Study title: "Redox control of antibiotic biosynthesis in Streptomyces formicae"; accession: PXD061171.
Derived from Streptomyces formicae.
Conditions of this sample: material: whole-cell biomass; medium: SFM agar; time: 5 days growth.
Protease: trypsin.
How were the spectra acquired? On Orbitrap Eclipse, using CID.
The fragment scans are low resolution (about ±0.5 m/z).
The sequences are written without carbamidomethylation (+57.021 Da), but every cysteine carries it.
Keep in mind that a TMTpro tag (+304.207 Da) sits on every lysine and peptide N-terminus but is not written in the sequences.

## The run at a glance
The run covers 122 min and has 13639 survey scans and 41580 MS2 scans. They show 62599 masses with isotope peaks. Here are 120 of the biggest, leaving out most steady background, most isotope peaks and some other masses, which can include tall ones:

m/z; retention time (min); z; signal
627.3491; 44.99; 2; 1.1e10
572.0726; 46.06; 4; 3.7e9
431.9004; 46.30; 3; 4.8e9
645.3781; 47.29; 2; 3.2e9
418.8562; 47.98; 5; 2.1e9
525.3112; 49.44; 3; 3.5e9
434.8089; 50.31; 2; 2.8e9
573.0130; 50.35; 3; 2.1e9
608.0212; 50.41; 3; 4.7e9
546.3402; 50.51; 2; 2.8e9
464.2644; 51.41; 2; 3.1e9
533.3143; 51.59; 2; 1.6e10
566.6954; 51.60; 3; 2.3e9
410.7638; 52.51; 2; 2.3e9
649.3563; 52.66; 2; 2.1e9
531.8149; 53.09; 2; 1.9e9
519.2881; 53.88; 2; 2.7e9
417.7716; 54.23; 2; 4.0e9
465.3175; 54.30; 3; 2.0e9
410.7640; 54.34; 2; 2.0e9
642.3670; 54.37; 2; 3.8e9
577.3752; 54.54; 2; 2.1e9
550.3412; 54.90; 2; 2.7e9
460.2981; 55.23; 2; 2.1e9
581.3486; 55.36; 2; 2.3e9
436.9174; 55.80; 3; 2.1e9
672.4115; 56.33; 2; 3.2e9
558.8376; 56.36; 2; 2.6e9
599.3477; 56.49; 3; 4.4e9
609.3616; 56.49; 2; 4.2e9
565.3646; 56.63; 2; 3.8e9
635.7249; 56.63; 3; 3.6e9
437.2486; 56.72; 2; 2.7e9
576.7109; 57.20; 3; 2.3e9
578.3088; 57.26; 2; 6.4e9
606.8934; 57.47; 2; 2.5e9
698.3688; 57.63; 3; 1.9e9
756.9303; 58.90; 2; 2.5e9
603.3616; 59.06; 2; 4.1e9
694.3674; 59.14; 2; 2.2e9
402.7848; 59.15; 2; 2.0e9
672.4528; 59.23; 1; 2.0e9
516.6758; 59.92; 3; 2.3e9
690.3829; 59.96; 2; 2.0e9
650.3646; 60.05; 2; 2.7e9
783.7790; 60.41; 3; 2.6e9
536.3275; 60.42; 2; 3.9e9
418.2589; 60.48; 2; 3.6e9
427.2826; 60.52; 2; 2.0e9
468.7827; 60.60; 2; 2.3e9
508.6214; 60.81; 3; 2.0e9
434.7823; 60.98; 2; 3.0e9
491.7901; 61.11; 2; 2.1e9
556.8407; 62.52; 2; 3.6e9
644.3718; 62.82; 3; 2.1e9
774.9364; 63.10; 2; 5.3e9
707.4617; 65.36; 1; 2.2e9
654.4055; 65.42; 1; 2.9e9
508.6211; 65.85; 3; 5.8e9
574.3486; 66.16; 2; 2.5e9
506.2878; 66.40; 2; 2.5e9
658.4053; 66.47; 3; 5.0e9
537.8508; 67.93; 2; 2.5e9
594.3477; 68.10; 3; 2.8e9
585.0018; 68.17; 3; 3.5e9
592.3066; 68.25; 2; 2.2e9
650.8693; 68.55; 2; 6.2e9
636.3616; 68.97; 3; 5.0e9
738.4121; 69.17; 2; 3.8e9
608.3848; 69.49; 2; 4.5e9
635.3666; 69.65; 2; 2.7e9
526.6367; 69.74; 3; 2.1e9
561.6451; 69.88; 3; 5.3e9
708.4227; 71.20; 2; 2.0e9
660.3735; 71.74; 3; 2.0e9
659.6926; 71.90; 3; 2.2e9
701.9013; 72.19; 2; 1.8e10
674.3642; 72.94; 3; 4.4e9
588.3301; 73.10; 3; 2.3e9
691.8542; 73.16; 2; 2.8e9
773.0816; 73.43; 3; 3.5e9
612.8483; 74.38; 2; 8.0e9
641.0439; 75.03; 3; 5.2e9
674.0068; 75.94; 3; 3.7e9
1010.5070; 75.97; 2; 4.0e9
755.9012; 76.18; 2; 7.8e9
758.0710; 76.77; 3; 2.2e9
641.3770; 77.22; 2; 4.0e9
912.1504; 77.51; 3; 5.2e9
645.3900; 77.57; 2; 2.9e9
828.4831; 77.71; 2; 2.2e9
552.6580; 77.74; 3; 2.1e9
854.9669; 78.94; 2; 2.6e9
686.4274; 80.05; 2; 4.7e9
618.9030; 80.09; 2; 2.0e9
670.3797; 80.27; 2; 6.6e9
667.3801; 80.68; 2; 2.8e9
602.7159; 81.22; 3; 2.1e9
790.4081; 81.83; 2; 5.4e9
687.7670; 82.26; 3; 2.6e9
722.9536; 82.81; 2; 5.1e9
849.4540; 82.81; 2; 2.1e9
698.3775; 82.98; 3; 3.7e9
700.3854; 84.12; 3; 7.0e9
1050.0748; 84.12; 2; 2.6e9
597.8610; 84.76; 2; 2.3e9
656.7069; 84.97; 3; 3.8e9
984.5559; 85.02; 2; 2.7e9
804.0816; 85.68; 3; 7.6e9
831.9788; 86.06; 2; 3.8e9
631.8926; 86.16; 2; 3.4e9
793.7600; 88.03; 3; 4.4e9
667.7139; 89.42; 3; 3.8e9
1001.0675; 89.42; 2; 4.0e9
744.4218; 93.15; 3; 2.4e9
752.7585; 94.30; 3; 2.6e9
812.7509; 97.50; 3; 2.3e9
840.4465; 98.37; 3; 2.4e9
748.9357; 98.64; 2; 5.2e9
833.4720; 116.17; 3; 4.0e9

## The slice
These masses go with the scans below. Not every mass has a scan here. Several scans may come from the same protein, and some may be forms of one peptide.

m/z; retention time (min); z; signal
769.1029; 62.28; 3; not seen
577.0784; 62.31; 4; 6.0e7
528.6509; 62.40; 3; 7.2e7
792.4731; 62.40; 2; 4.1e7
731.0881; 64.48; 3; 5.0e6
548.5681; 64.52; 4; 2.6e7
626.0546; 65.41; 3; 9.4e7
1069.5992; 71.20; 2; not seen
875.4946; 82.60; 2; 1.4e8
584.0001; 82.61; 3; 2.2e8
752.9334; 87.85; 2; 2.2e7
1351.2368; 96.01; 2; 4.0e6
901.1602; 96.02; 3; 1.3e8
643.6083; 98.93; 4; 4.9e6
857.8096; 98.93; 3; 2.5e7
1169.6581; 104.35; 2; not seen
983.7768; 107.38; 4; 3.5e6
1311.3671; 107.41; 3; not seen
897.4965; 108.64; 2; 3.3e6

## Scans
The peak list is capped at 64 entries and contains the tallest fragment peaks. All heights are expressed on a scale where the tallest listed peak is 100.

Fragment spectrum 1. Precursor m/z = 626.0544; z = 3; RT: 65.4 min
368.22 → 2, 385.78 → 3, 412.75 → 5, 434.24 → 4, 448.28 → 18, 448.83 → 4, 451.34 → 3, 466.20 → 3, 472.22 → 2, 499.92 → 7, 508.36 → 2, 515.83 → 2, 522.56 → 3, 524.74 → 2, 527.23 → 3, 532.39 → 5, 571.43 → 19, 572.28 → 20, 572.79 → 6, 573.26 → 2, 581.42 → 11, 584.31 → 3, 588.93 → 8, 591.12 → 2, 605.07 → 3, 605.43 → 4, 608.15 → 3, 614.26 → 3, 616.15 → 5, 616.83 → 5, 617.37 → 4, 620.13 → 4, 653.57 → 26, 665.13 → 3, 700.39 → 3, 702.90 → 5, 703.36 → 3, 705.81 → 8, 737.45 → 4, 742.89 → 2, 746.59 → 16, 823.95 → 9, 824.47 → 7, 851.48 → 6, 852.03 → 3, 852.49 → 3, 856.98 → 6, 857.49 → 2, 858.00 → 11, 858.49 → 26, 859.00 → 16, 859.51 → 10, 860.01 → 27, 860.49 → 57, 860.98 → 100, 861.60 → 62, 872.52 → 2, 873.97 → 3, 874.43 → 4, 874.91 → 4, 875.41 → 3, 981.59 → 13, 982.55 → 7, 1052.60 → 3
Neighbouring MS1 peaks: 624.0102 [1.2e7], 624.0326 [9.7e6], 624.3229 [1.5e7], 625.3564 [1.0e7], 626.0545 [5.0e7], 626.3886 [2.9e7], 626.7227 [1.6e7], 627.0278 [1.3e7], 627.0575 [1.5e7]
Peak annotations: 472.22 is y4 | 571.43 is y5 | 700.39 is y6 | 981.59 is y9 | 1052.60 is y10 | 824.47 is b2 | 448.28 is b3 2+ | 653.57 is b7 2+ | 746.59 is b9 2+ | 982.55 is y9 isotope
Assignment: SKAPALEVSPLR
Probability: 99%
Source protein: Dihydrolipoamide acetyltransferase component of pyruvate dehydrogenase complex (KY5_2166, A0A291Q6W9)

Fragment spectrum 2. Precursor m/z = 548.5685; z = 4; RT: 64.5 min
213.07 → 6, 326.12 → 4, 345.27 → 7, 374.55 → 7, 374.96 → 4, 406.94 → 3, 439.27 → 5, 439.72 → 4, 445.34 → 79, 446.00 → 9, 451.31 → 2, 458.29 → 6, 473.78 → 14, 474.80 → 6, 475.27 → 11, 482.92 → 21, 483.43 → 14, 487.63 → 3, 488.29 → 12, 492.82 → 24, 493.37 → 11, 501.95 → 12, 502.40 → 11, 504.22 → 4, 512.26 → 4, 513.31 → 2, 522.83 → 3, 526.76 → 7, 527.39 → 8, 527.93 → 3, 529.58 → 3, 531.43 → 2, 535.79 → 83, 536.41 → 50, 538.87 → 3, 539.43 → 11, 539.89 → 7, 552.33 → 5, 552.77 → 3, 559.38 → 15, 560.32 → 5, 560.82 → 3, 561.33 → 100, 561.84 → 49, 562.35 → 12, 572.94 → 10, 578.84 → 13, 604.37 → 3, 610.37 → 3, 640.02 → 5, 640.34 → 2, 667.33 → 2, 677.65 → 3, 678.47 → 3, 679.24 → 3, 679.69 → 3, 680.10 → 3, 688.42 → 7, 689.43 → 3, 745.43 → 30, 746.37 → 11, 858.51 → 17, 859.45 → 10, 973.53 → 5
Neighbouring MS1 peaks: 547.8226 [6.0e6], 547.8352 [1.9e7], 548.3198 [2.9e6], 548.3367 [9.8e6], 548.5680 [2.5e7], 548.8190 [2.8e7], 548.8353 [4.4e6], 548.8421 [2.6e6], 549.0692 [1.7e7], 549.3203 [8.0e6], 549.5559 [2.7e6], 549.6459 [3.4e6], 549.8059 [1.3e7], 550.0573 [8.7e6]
Peak annotations: 345.27 is y3 | 458.29 is y4 | 559.38 is y5 | 688.42 is y6 | 745.43 is y7 | 858.51 is y8 | 973.53 is y9 | 535.79 is y10 2+ | 604.37 is y11 2+ | 492.82 is b6 2+ | 561.33 is b7 2+ | 445.34 is b9 3+ | 578.84 is b13 3+ | 560.32 is y5 isotope | 689.43 is y6 isotope | 746.37 is y7 isotope | 859.45 is y8 isotope
Assignment: RPVVIN[Deamidated]HPDLGETIAVR
Probability: 90%
Source protein: Dihydrolipoamide acetyltransferase component of pyruvate dehydrogenase complex (KY5_2166, A0A291Q6W9)

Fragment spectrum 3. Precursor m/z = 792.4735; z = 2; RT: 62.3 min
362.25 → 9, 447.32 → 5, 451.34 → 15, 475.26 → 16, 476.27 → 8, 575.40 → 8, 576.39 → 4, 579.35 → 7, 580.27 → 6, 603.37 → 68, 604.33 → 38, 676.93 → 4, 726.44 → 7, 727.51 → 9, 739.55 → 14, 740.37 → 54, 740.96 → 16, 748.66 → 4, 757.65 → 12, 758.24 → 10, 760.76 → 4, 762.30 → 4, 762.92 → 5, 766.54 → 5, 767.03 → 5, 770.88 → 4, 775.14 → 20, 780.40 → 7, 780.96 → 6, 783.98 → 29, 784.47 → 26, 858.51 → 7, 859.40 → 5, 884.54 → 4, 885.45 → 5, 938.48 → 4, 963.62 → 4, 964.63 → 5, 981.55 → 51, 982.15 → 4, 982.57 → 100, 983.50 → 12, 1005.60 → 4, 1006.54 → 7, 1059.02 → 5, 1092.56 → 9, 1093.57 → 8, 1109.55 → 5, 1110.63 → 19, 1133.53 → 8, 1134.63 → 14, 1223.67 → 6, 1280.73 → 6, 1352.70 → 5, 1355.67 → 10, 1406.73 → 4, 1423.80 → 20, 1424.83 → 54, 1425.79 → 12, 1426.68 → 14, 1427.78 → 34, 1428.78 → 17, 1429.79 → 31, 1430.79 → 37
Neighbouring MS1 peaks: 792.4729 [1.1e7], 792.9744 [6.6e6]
Peak annotations: 451.34 is y1 | 579.35 is y2 | 726.44 is y3 | 884.54 is y5 | 981.55 is y6 | 1109.55 is y7 | 362.25 is b1 | 475.26 is b2 | 603.37 is b3 | 858.51 is b6 | 1005.60 is b7 | 1133.53 is b8 | 963.62 is y6-H2O | 964.63 is y6-NH3 | 1092.56 is y7-NH3 | 739.55 is b5-H2O | 740.37 is b5-NH3 | 447.32 is a2 | 575.40 is a3 | 859.40 is b6 isotope | 1093.57 is y7-NH3 isotope
Assignment: GIQPGTFQK
Probability: 99%
Source protein: Conserved membrane protein in copper uptake, YcnI (KY5_3980, A0A291QBQ3)

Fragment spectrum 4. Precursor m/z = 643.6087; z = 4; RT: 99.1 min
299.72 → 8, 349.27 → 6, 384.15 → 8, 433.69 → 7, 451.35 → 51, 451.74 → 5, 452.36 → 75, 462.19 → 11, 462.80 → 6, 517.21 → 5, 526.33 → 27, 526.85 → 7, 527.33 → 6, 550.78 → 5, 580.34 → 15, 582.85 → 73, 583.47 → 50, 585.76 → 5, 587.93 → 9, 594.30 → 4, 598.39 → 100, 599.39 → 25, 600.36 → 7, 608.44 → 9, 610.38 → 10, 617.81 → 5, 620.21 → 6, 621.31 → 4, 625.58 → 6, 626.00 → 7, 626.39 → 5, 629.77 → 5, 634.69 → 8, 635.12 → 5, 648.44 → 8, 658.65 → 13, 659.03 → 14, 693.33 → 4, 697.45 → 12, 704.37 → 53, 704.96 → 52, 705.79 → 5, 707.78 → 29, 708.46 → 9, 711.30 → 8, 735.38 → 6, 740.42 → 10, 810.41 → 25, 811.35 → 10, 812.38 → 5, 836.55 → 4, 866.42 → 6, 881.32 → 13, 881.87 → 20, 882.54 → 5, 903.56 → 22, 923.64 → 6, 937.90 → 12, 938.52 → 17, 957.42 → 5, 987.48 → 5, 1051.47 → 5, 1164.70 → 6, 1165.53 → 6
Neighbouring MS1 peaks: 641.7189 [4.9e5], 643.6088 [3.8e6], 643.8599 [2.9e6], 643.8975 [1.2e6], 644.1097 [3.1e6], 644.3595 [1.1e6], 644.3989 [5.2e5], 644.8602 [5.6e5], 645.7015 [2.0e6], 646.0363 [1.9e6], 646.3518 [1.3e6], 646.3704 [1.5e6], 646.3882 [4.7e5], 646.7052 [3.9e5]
Peak annotations: 451.35 is y1 | 598.39 is y2 | 299.72 is y2 2+ | 697.45 is y3 | 349.27 is y3 2+ | 810.41 is y4 | 704.37 is y10 2+ | 452.36 is b1 | 648.44 is b3 | 735.38 is b4 | 866.42 is b5 | 923.64 is b6 | 1051.47 is b7 | 582.85 is b8 2+ | 937.90 is b15 2+ | 987.48 is b16 2+ | 580.34 is y2-H2O | 881.32 is b14 2+ or y5 | 599.39 is y2 isotope | 811.35 is y4 isotope
Assignment: FPVSMGQLPENADALVFK
Probability: 99%
Source protein: Conserved membrane protein in copper uptake, YcnI (KY5_3980, A0A291QBQ3)

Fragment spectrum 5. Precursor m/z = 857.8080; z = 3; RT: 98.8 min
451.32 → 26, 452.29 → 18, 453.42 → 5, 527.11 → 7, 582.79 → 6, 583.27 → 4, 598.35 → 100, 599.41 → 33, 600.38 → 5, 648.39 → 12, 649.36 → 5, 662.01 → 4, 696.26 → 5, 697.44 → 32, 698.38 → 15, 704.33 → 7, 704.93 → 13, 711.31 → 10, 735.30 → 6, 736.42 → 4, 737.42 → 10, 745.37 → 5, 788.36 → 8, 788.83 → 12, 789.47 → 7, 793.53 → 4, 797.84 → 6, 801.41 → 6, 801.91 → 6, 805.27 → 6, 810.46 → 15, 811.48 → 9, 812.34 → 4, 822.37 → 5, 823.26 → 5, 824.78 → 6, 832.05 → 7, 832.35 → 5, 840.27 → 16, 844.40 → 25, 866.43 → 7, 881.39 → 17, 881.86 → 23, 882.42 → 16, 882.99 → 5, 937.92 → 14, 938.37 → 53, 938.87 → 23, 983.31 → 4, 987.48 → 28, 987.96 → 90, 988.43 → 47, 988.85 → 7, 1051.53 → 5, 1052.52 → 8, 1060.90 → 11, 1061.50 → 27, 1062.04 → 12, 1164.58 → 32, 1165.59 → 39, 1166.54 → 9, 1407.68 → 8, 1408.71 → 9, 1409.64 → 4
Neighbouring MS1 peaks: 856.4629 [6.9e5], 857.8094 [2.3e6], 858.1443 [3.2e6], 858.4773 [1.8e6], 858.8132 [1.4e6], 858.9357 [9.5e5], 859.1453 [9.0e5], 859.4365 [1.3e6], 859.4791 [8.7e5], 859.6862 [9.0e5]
Same neutral mass as scan 4, at another charge and at about the same time. Shared peaks include that scan's b7, b15 2+, b16 2+, y1, y2, y3, y4 and y10 2+.
Peak annotations: 451.32 is y1 | 598.35 is y2 | 697.44 is y3 | 810.46 is y4 | 1407.68 is y10 | 704.33 is y10 2+ | 648.39 is b3 | 735.30 is b4 | 866.43 is b5 | 1051.53 is b7 | 1164.58 is b8 | 788.83 is b12 2+ | 881.86 is b14 2+ | 938.37 is b15 2+ | 987.96 is b16 2+ | 1061.50 is b17 2+ | 793.53 is y4-NH3 | 599.41 is y2 isotope | 649.36 is b3 isotope | 698.38 is y3 isotope | 811.48 is y4 isotope | 1408.71 is y10 isotope
Assignment: FPVSMGQLPENADALVFK
Probability: 99%
Source protein: Conserved membrane protein in copper uptake, YcnI (KY5_3980, A0A291QBQ3)

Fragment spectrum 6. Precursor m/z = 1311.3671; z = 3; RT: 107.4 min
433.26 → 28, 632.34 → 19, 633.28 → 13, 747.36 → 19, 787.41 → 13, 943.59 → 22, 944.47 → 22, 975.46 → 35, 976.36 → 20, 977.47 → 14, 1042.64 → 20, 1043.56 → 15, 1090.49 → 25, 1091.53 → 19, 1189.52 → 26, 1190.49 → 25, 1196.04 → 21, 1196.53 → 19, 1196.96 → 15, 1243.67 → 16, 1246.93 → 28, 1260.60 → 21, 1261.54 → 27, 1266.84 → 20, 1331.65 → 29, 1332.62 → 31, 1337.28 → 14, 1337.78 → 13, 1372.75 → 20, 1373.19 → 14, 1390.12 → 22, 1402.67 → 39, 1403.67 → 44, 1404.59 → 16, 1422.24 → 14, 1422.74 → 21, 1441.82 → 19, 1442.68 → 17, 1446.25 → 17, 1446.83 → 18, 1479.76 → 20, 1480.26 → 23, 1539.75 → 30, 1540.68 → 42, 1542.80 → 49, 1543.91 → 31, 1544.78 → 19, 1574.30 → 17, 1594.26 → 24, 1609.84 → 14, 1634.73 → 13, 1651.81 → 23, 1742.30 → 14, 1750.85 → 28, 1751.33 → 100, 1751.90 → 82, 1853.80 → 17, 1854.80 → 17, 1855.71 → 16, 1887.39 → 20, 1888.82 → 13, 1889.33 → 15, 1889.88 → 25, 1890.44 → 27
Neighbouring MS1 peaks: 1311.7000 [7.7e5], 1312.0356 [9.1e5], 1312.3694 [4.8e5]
Peak annotations: 632.34 is y5 | 747.36 is y6 | 975.46 is y8 | 1090.49 is y9 | 1189.52 is y10 | 1260.60 is y11 | 1331.65 is y12 | 1402.67 is y13 | 1539.75 is y14 | 1853.80 is y17 | 1196.04 is y22 2+ | 1750.85 is y34 2+ | 433.26 is b1 | 787.41 is b4 | 943.59 is b6 | 1042.64 is b7 | 1441.82 is b12 | 1542.80 is b13 | 1372.75 is b25 2+ | 1422.24 is b26 2+ | 1479.76 is b27 2+ | 1634.73 is y15-H2O | 976.36 is y8 isotope | 1043.56 is b7 isotope | 1091.53 is y9 isotope | 1442.68 is b12 isotope | 1543.91 is b13 isotope | 1854.80 is y17 isotope
Assignment: QPWAGVVLSGAATPVQLVSNLHAAAVDLDDEQVTR
Probability: 99%
Source protein: L-fuco-beta-pyranose dehydrogenase (KY5_1356c, A0A291Q4I1)

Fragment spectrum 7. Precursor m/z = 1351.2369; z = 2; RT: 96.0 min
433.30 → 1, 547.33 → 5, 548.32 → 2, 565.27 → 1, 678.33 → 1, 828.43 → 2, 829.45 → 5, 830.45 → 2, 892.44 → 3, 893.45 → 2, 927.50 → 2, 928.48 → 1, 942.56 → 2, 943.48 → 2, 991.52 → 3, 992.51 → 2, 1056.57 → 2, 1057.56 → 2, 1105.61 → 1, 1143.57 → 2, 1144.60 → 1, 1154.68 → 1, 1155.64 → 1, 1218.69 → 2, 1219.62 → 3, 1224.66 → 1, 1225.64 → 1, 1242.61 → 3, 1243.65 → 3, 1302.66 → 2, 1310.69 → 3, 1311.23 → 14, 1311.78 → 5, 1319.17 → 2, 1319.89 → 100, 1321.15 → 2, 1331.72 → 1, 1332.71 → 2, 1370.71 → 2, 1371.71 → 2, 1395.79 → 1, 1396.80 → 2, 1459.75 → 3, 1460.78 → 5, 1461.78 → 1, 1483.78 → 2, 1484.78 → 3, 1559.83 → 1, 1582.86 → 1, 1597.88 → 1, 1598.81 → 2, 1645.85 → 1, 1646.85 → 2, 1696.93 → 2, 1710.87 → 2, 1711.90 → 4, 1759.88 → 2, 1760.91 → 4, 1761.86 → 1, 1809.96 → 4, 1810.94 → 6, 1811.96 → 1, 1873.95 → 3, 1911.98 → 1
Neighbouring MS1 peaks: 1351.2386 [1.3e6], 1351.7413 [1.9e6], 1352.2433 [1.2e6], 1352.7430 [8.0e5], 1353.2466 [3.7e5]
Peak annotations: 565.27 is y4 | 678.33 is y5 | 892.44 is y7 | 991.52 is y8 | 1218.69 is y10 | 1459.75 is y12 | 547.33 is b2 | 829.45 is b5 | 942.56 is b6 | 1056.57 is b7 | 1242.61 is b9 | 1370.71 is b10 | 1483.78 is b11 | 1597.88 is b12 | 1710.87 is b13 | 1809.96 is b14 | 548.32 is b2 isotope | 830.45 is b5 isotope | 893.45 is y7 isotope | 943.48 is b6 isotope | 1057.56 is b7 isotope | 1243.65 is b9 isotope | 1371.71 is b10 isotope
Assignment: QNPGQLNSVQLNIVTLINM[Oxidation]ER
Probability: 99%
Source protein: Uncharacterized protein (KY5_6403c, A0A291QI82)

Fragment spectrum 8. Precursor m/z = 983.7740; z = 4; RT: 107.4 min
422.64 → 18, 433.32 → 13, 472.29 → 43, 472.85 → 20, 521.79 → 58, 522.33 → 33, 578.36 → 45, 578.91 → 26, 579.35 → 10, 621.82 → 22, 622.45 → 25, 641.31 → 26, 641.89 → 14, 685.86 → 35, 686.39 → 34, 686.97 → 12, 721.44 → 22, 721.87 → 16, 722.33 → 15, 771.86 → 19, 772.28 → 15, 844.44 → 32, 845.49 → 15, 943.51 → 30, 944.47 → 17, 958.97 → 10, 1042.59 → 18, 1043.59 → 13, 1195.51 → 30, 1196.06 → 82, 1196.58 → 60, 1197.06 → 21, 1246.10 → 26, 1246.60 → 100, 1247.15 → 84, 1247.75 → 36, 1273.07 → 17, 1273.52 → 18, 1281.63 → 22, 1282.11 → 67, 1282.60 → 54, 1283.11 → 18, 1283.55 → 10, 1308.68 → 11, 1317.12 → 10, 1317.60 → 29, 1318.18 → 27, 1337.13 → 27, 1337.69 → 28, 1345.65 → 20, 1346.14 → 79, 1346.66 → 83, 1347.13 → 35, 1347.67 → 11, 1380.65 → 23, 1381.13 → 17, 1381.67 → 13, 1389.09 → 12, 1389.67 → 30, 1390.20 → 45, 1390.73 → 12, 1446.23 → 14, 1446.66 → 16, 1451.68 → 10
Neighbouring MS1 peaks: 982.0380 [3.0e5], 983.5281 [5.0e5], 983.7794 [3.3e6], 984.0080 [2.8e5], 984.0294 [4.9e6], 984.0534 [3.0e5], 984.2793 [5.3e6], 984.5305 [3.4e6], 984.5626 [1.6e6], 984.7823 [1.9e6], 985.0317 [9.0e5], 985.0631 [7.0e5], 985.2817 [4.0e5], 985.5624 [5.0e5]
The same neutral mass as scan 6, at another charge and at about the same time. Recurring here: scan 6's b1, b6, b7 and y22 2+.
Peak annotations: 1196.06 is y22 2+ | 1246.60 is y23 2+ | 1282.11 is y24 2+ | 1317.60 is y25 2+ | 1346.14 is y26 2+ | 1389.67 is y27 2+ | 1446.23 is y28 2+ | 433.32 is b1 | 844.44 is b5 | 943.51 is b6 | 1042.59 is b7 | 845.49 is b5 isotope | 944.47 is b6 isotope | 1043.59 is b7 isotope
Assignment: QPWAGVVLSGAATPVQLVSNLHAAAVDLDDEQVTR
Probability: 90%
Source protein: L-fuco-beta-pyranose dehydrogenase (KY5_1356c, A0A291Q4I1)

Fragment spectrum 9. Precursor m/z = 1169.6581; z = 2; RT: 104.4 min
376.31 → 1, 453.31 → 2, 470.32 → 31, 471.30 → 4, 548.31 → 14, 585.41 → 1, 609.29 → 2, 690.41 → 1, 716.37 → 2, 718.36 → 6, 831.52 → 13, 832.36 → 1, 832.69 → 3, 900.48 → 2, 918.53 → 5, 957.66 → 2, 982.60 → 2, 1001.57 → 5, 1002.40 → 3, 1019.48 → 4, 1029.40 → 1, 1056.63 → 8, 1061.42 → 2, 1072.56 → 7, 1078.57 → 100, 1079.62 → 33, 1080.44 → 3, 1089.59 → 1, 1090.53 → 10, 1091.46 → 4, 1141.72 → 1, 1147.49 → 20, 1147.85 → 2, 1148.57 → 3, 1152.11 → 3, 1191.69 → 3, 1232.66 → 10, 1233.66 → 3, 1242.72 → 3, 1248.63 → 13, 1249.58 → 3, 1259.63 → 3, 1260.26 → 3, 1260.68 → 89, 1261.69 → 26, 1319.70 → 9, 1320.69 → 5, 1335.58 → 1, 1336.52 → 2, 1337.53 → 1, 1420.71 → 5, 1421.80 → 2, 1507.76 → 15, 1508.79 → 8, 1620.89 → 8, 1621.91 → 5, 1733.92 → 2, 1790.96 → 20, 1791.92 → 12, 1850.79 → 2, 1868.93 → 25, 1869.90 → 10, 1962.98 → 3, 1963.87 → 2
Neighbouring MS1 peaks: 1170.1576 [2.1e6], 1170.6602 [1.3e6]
Peak annotations: 470.32 is y4 | 1078.57 is y9 | 1191.69 is y10 | 1248.63 is y11 | 1319.70 is y12 | 1420.71 is y13 | 1507.76 is y14 | 1620.89 is y15 | 1790.96 is y17 | 1962.98 is y19 | 548.31 is b3 | 718.36 is b5 | 831.52 is b6 | 918.53 is b7 | 1019.48 is b8 | 1090.53 is b9 | 1147.49 is b10 | 1260.68 is b11 | 1868.93 is b16 | 900.48 is b7-H2O | 1001.57 is b8-H2O | 1072.56 is b9-H2O | 1242.72 is b11-H2O | 690.41 is a5 | 1232.66 is a11 | 471.30 is y4 isotope | 832.36 is b6 isotope | 1002.40 is b8-H2O isotope | 1079.62 is y9 isotope | 1091.46 is b9 isotope | 1249.58 is y11 isotope | 1261.69 is b11 isotope | 1320.69 is y12 isotope | 1421.80 is y13 isotope | 1508.79 is y14 isotope | 1621.91 is y15 isotope | 1791.92 is y17 isotope | 1869.90 is b16 isotope | 1963.87 is y19 isotope
Assignment: AGDGLLSTAGLPPWLDPVVR
Probability: 99%
Source protein: Putative nudix hydrolase YeaB (KY5_4341, A0A291QCC5)

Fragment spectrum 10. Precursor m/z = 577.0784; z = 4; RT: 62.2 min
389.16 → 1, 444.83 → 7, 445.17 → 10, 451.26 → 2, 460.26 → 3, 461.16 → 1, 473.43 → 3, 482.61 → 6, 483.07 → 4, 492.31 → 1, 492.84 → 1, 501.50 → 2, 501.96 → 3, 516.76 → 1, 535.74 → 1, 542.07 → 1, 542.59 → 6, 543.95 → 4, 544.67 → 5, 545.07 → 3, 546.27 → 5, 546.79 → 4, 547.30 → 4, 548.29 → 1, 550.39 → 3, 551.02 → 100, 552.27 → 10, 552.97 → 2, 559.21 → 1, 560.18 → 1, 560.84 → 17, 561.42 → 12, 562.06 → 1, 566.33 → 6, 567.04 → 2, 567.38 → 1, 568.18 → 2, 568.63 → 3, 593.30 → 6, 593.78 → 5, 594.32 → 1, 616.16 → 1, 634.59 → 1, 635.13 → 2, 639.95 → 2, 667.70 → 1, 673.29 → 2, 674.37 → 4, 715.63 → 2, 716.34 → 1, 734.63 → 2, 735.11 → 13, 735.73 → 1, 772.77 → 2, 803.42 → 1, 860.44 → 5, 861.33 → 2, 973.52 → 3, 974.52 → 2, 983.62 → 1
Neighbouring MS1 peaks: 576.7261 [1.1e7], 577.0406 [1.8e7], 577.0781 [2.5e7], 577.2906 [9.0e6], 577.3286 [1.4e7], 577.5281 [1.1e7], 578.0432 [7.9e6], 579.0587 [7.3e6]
Compared with scan 2, this peptide measures about 114.04 Da heavier. Shared peaks include scan 2's b7 2+ and b9 3+. Moved by the same mass, divided by the ion's charge: scan 2's y10 2+ to 593.30 (y11 2+ here).
Peak annotations: 460.26 is y4 | 674.37 is y6 | 860.44 is y8 | 973.52 is y9 | 593.30 is y11 2+ | 560.84 is b7 2+ | 445.17 is b9 3+ | 861.33 is y8 isotope | 974.52 is y9 isotope
Assignment: RPVVINHPDLGETIAVRD
Probability: 99%
Source protein: Dihydrolipoamide acetyltransferase component of pyruvate dehydrogenase complex (KY5_2166, A0A291Q6W9)

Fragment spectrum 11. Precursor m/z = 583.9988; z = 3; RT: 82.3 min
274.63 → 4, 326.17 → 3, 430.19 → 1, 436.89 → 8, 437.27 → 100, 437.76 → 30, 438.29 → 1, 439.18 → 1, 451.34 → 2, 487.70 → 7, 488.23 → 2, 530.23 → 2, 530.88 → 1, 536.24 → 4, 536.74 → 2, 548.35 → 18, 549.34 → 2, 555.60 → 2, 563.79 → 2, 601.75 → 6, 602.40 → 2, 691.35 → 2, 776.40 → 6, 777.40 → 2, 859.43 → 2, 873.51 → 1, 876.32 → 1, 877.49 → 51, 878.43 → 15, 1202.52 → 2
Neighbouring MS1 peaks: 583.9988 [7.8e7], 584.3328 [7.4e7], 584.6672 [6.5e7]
Peak annotations: 451.34 is y1 | 548.35 is y2 | 274.63 is y2 2+ | 776.40 is y4 | 873.51 is y5 | 437.27 is y5 2+ | 530.23 is y6 2+ | 691.35 is b4 | 877.49 is b5 | 487.70 is b6 2+ | 536.24 is b7 2+ | 601.75 is b8 2+ | 859.43 is b5-H2O | 549.34 is y2 isotope | 777.40 is y4 isotope | 878.43 is b5 isotope
Assignment: LDGTWPPMPK
Probability: 99%
Source protein: Uncharacterized protein (KY5_6403c, A0A291QI82)

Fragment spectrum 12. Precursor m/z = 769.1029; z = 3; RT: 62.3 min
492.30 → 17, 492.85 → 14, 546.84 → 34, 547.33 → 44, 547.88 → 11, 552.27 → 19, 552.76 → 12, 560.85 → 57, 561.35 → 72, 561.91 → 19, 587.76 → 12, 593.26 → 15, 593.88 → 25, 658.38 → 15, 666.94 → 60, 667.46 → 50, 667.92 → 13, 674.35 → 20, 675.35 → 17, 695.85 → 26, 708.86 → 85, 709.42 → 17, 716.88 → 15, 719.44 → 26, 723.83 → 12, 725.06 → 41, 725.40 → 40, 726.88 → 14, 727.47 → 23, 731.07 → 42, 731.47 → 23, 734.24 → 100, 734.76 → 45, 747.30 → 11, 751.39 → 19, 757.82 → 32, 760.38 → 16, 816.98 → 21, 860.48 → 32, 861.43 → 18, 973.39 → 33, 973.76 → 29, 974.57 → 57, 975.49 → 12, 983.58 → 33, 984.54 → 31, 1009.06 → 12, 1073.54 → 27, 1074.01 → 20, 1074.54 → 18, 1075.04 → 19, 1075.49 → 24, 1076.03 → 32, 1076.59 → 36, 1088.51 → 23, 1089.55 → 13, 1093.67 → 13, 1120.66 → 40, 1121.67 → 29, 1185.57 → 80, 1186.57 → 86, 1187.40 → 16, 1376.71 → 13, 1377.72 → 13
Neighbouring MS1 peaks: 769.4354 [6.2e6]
The same neutral mass as scan 10, in a different charge state and at about the same time. Shared peaks include that scan's y6, y8, y9 and y11 2+.
Peak annotations: 674.35 is y6 | 860.48 is y8 | 973.39 is y9 | 1088.51 is y10 | 1185.57 is y11 | 593.26 is y11 2+ | 983.58 is b6 | 492.30 is b6 2+ | 1120.66 is b7 | 561.35 is b7 2+ | 666.94 is b9 2+ | 1009.06 is b16 2+ | 725.06 is b17 3+ | 861.43 is y8 isotope | 1089.55 is y10 isotope | 1121.67 is b7 isotope
Assignment: RPVVINHPDLGETIAVRD
Probability: 85%
Source protein: Dihydrolipoamide acetyltransferase component of pyruvate dehydrogenase complex (KY5_2166, A0A291Q6W9)

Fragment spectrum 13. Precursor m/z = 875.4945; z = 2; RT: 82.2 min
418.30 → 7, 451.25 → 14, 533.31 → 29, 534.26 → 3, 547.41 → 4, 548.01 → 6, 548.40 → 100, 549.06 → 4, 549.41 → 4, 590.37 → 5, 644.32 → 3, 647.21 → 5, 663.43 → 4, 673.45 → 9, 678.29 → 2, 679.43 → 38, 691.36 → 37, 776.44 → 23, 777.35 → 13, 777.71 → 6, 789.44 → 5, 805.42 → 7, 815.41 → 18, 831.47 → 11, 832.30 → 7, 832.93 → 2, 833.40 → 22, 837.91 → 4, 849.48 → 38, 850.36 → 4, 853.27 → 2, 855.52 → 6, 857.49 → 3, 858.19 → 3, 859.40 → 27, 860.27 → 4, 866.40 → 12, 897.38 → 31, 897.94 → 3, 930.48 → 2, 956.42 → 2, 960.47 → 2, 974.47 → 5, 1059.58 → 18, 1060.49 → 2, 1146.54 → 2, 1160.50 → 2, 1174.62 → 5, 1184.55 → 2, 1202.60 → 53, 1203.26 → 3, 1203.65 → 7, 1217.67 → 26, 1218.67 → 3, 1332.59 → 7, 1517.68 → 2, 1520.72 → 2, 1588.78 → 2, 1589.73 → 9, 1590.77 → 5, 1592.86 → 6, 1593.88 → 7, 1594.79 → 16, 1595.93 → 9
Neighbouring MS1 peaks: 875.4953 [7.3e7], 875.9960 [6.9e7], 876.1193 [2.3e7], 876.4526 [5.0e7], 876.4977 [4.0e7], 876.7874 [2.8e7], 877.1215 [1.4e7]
The same neutral mass as scan 11, in a different charge state and at about the same time. Shared peaks include scan 11's b4, y1, y2 and y4.
Peak annotations: 451.25 is y1 | 548.40 is y2 | 679.43 is y3 | 776.44 is y4 | 1059.58 is y6 | 1160.50 is y7 | 1217.67 is y8 | 1332.59 is y9 | 418.30 is b1 | 533.31 is b2 | 590.37 is b3 | 691.36 is b4 | 974.47 is b6 | 1202.60 is b8 | 855.52 is y5-H2O | 673.45 is b4-H2O | 859.40 is b5-H2O | 956.42 is b6-H2O | 1184.55 is b8-H2O | 663.43 is a4 | 849.48 is a5 | 1174.62 is a8 | 866.40 is p-H2O 2+ | 534.26 is b2 isotope | 777.35 is y4 isotope | 860.27 is b5-H2O isotope | 1060.49 is y6 isotope | 1218.67 is y8 isotope
Assignment: LDGTWPPMPK
Probability: 99%
Source protein: Uncharacterized protein (KY5_6403c, A0A291QI82)

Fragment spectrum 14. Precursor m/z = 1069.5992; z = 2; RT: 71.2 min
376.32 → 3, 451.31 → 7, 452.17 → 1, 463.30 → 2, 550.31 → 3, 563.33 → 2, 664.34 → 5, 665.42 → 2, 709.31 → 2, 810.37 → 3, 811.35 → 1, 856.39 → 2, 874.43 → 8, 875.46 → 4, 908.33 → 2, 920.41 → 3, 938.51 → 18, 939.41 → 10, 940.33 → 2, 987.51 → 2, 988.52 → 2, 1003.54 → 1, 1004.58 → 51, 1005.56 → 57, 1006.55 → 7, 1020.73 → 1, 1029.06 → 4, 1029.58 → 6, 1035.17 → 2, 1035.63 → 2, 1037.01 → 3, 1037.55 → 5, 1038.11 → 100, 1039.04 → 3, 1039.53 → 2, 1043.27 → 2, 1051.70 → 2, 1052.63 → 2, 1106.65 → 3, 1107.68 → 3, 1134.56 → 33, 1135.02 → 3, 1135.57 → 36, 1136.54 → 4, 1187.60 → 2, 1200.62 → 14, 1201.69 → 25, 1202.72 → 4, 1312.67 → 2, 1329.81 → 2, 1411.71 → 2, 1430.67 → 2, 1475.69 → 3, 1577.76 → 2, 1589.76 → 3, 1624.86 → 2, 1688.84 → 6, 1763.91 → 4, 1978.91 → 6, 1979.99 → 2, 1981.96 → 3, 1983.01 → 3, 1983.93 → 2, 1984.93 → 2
Peak annotations: 451.31 is y1 | 550.31 is y2 | 664.34 is y3 | 1004.58 is y6 | 1200.62 is y8 | 376.32 is b1 | 463.30 is b2 | 709.31 is b4 | 810.37 is b5 | 938.51 is b6 | 1035.63 is b7 | 1134.56 is b8 | 987.51 is y6-NH3 | 920.41 is b6-H2O | 1106.65 is a8 | 452.17 is y1 isotope | 665.42 is y3 isotope | 811.35 is b5 isotope | 939.41 is b6 isotope | 988.52 is y6-NH3 isotope
Assignment: ASVM[Oxidation]TQPVPGWNVK
Probability: 99%
Source protein: Conserved membrane protein in copper uptake, YcnI (KY5_3980, A0A291QBQ3)

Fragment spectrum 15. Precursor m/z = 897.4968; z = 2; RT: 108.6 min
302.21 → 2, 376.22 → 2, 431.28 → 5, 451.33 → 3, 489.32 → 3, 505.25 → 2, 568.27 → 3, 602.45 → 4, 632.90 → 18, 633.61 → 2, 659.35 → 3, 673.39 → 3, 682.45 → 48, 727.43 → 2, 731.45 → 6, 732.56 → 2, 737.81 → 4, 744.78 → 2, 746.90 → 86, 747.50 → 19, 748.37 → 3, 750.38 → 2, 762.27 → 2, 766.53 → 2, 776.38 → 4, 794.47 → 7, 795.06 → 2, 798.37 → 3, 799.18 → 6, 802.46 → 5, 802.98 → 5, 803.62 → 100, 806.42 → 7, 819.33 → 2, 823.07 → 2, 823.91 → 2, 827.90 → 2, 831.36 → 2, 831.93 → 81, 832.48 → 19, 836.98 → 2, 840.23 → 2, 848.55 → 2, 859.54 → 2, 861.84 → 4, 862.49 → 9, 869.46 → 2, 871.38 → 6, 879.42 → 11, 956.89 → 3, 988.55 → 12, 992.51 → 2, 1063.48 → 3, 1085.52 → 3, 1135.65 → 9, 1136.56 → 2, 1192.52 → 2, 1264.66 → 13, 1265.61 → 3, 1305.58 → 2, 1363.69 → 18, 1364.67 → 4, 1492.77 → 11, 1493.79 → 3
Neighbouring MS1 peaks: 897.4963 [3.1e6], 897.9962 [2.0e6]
Peak annotations: 302.21 is y3 | 431.28 is y4 | 659.35 is y6 | 806.42 is y7 | 992.51 is y9 | 1063.48 is y10 | 1305.58 is y12 | 376.22 is b1 | 489.32 is b2 | 602.45 is b3 | 731.45 is b4 | 802.46 is b5 | 859.54 is b6 | 988.55 is b7 | 1135.65 is b8 | 1264.66 is b9 | 1363.69 is b10 | 1492.77 is b11 | 732.56 is b4 isotope | 1136.56 is b8 isotope | 1265.61 is b9 isotope | 1364.67 is b10 isotope | 1493.79 is b11 isotope
Assignment: AILEAGEFEVELGL
Probability: 90%
Source protein: Dihydrolipoamide acetyltransferase component of pyruvate dehydrogenase complex (KY5_2166, A0A291Q6W9)

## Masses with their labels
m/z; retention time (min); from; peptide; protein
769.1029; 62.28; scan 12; RPVVINHPDLGETIAVRD; Dihydrolipoamide acetyltransferase component of pyruvate dehydrogenase complex (A0A291Q6W9)
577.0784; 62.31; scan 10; RPVVINHPDLGETIAVRD; Dihydrolipoamide acetyltransferase component of pyruvate dehydrogenase complex (A0A291Q6W9)
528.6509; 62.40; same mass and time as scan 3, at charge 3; GIQPGTFQK; Conserved membrane protein in copper uptake, YcnI (A0A291QBQ3)
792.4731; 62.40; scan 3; GIQPGTFQK; Conserved membrane protein in copper uptake, YcnI (A0A291QBQ3)
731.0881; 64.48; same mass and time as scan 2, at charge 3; RPVVIN[Deamidated]HPDLGETIAVR; Dihydrolipoamide acetyltransferase component of pyruvate dehydrogenase complex (A0A291Q6W9)
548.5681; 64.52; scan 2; RPVVIN[Deamidated]HPDLGETIAVR; Dihydrolipoamide acetyltransferase component of pyruvate dehydrogenase complex (A0A291Q6W9)
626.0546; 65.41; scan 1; SKAPALEVSPLR; Dihydrolipoamide acetyltransferase component of pyruvate dehydrogenase complex (A0A291Q6W9)
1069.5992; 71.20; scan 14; ASVM[Oxidation]TQPVPGWNVK; Conserved membrane protein in copper uptake, YcnI (A0A291QBQ3)
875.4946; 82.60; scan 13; LDGTWPPMPK; Uncharacterized protein (A0A291QI82)
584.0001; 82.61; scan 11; LDGTWPPMPK; Uncharacterized protein (A0A291QI82)
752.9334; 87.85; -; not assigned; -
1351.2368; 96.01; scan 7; QNPGQLNSVQLNIVTLINM[Oxidation]ER; Uncharacterized protein (A0A291QI82)
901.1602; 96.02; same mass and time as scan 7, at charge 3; QNPGQLNSVQLNIVTLINM[Oxidation]ER; Uncharacterized protein (A0A291QI82)
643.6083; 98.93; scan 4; FPVSMGQLPENADALVFK; Conserved membrane protein in copper uptake, YcnI (A0A291QBQ3)
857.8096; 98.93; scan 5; FPVSMGQLPENADALVFK; Conserved membrane protein in copper uptake, YcnI (A0A291QBQ3)
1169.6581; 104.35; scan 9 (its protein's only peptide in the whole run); AGDGLLSTAGLPPWLDPVVR; Putative nudix hydrolase YeaB (A0A291QCC5) (rests on one peptide)
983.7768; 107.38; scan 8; QPWAGVVLSGAATPVQLVSNLHAAAVDLDDEQVTR; L-fuco-beta-pyranose dehydrogenase (A0A291Q4I1)
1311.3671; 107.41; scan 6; QPWAGVVLSGAATPVQLVSNLHAAAVDLDDEQVTR; L-fuco-beta-pyranose dehydrogenase (A0A291Q4I1)
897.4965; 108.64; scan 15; AILEAGEFEVELGL; Dihydrolipoamide acetyltransferase component of pyruvate dehydrogenase complex (A0A291Q6W9)

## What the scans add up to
- Scans 1, 2, 10, 12 and 15: 4 peptides of Dihydrolipoamide acetyltransferase component of pyruvate dehydrogenase complex (KY5_2166, A0A291Q6W9). These scans cover residues 341-352, 533-550 and 577-590 of its 590 residues.
- Scans 3, 4, 5 and 14: 3 peptides of Conserved membrane protein in copper uptake, YcnI (KY5_3980, A0A291QBQ3). These scans cover residues 72-85 and 117-143 of its 240 residues.
- Scans 7, 11 and 13: 2 peptides of Uncharacterized protein (KY5_6403c, A0A291QI82). These scans cover residues 12-32 and 83-92 of its 183 residues.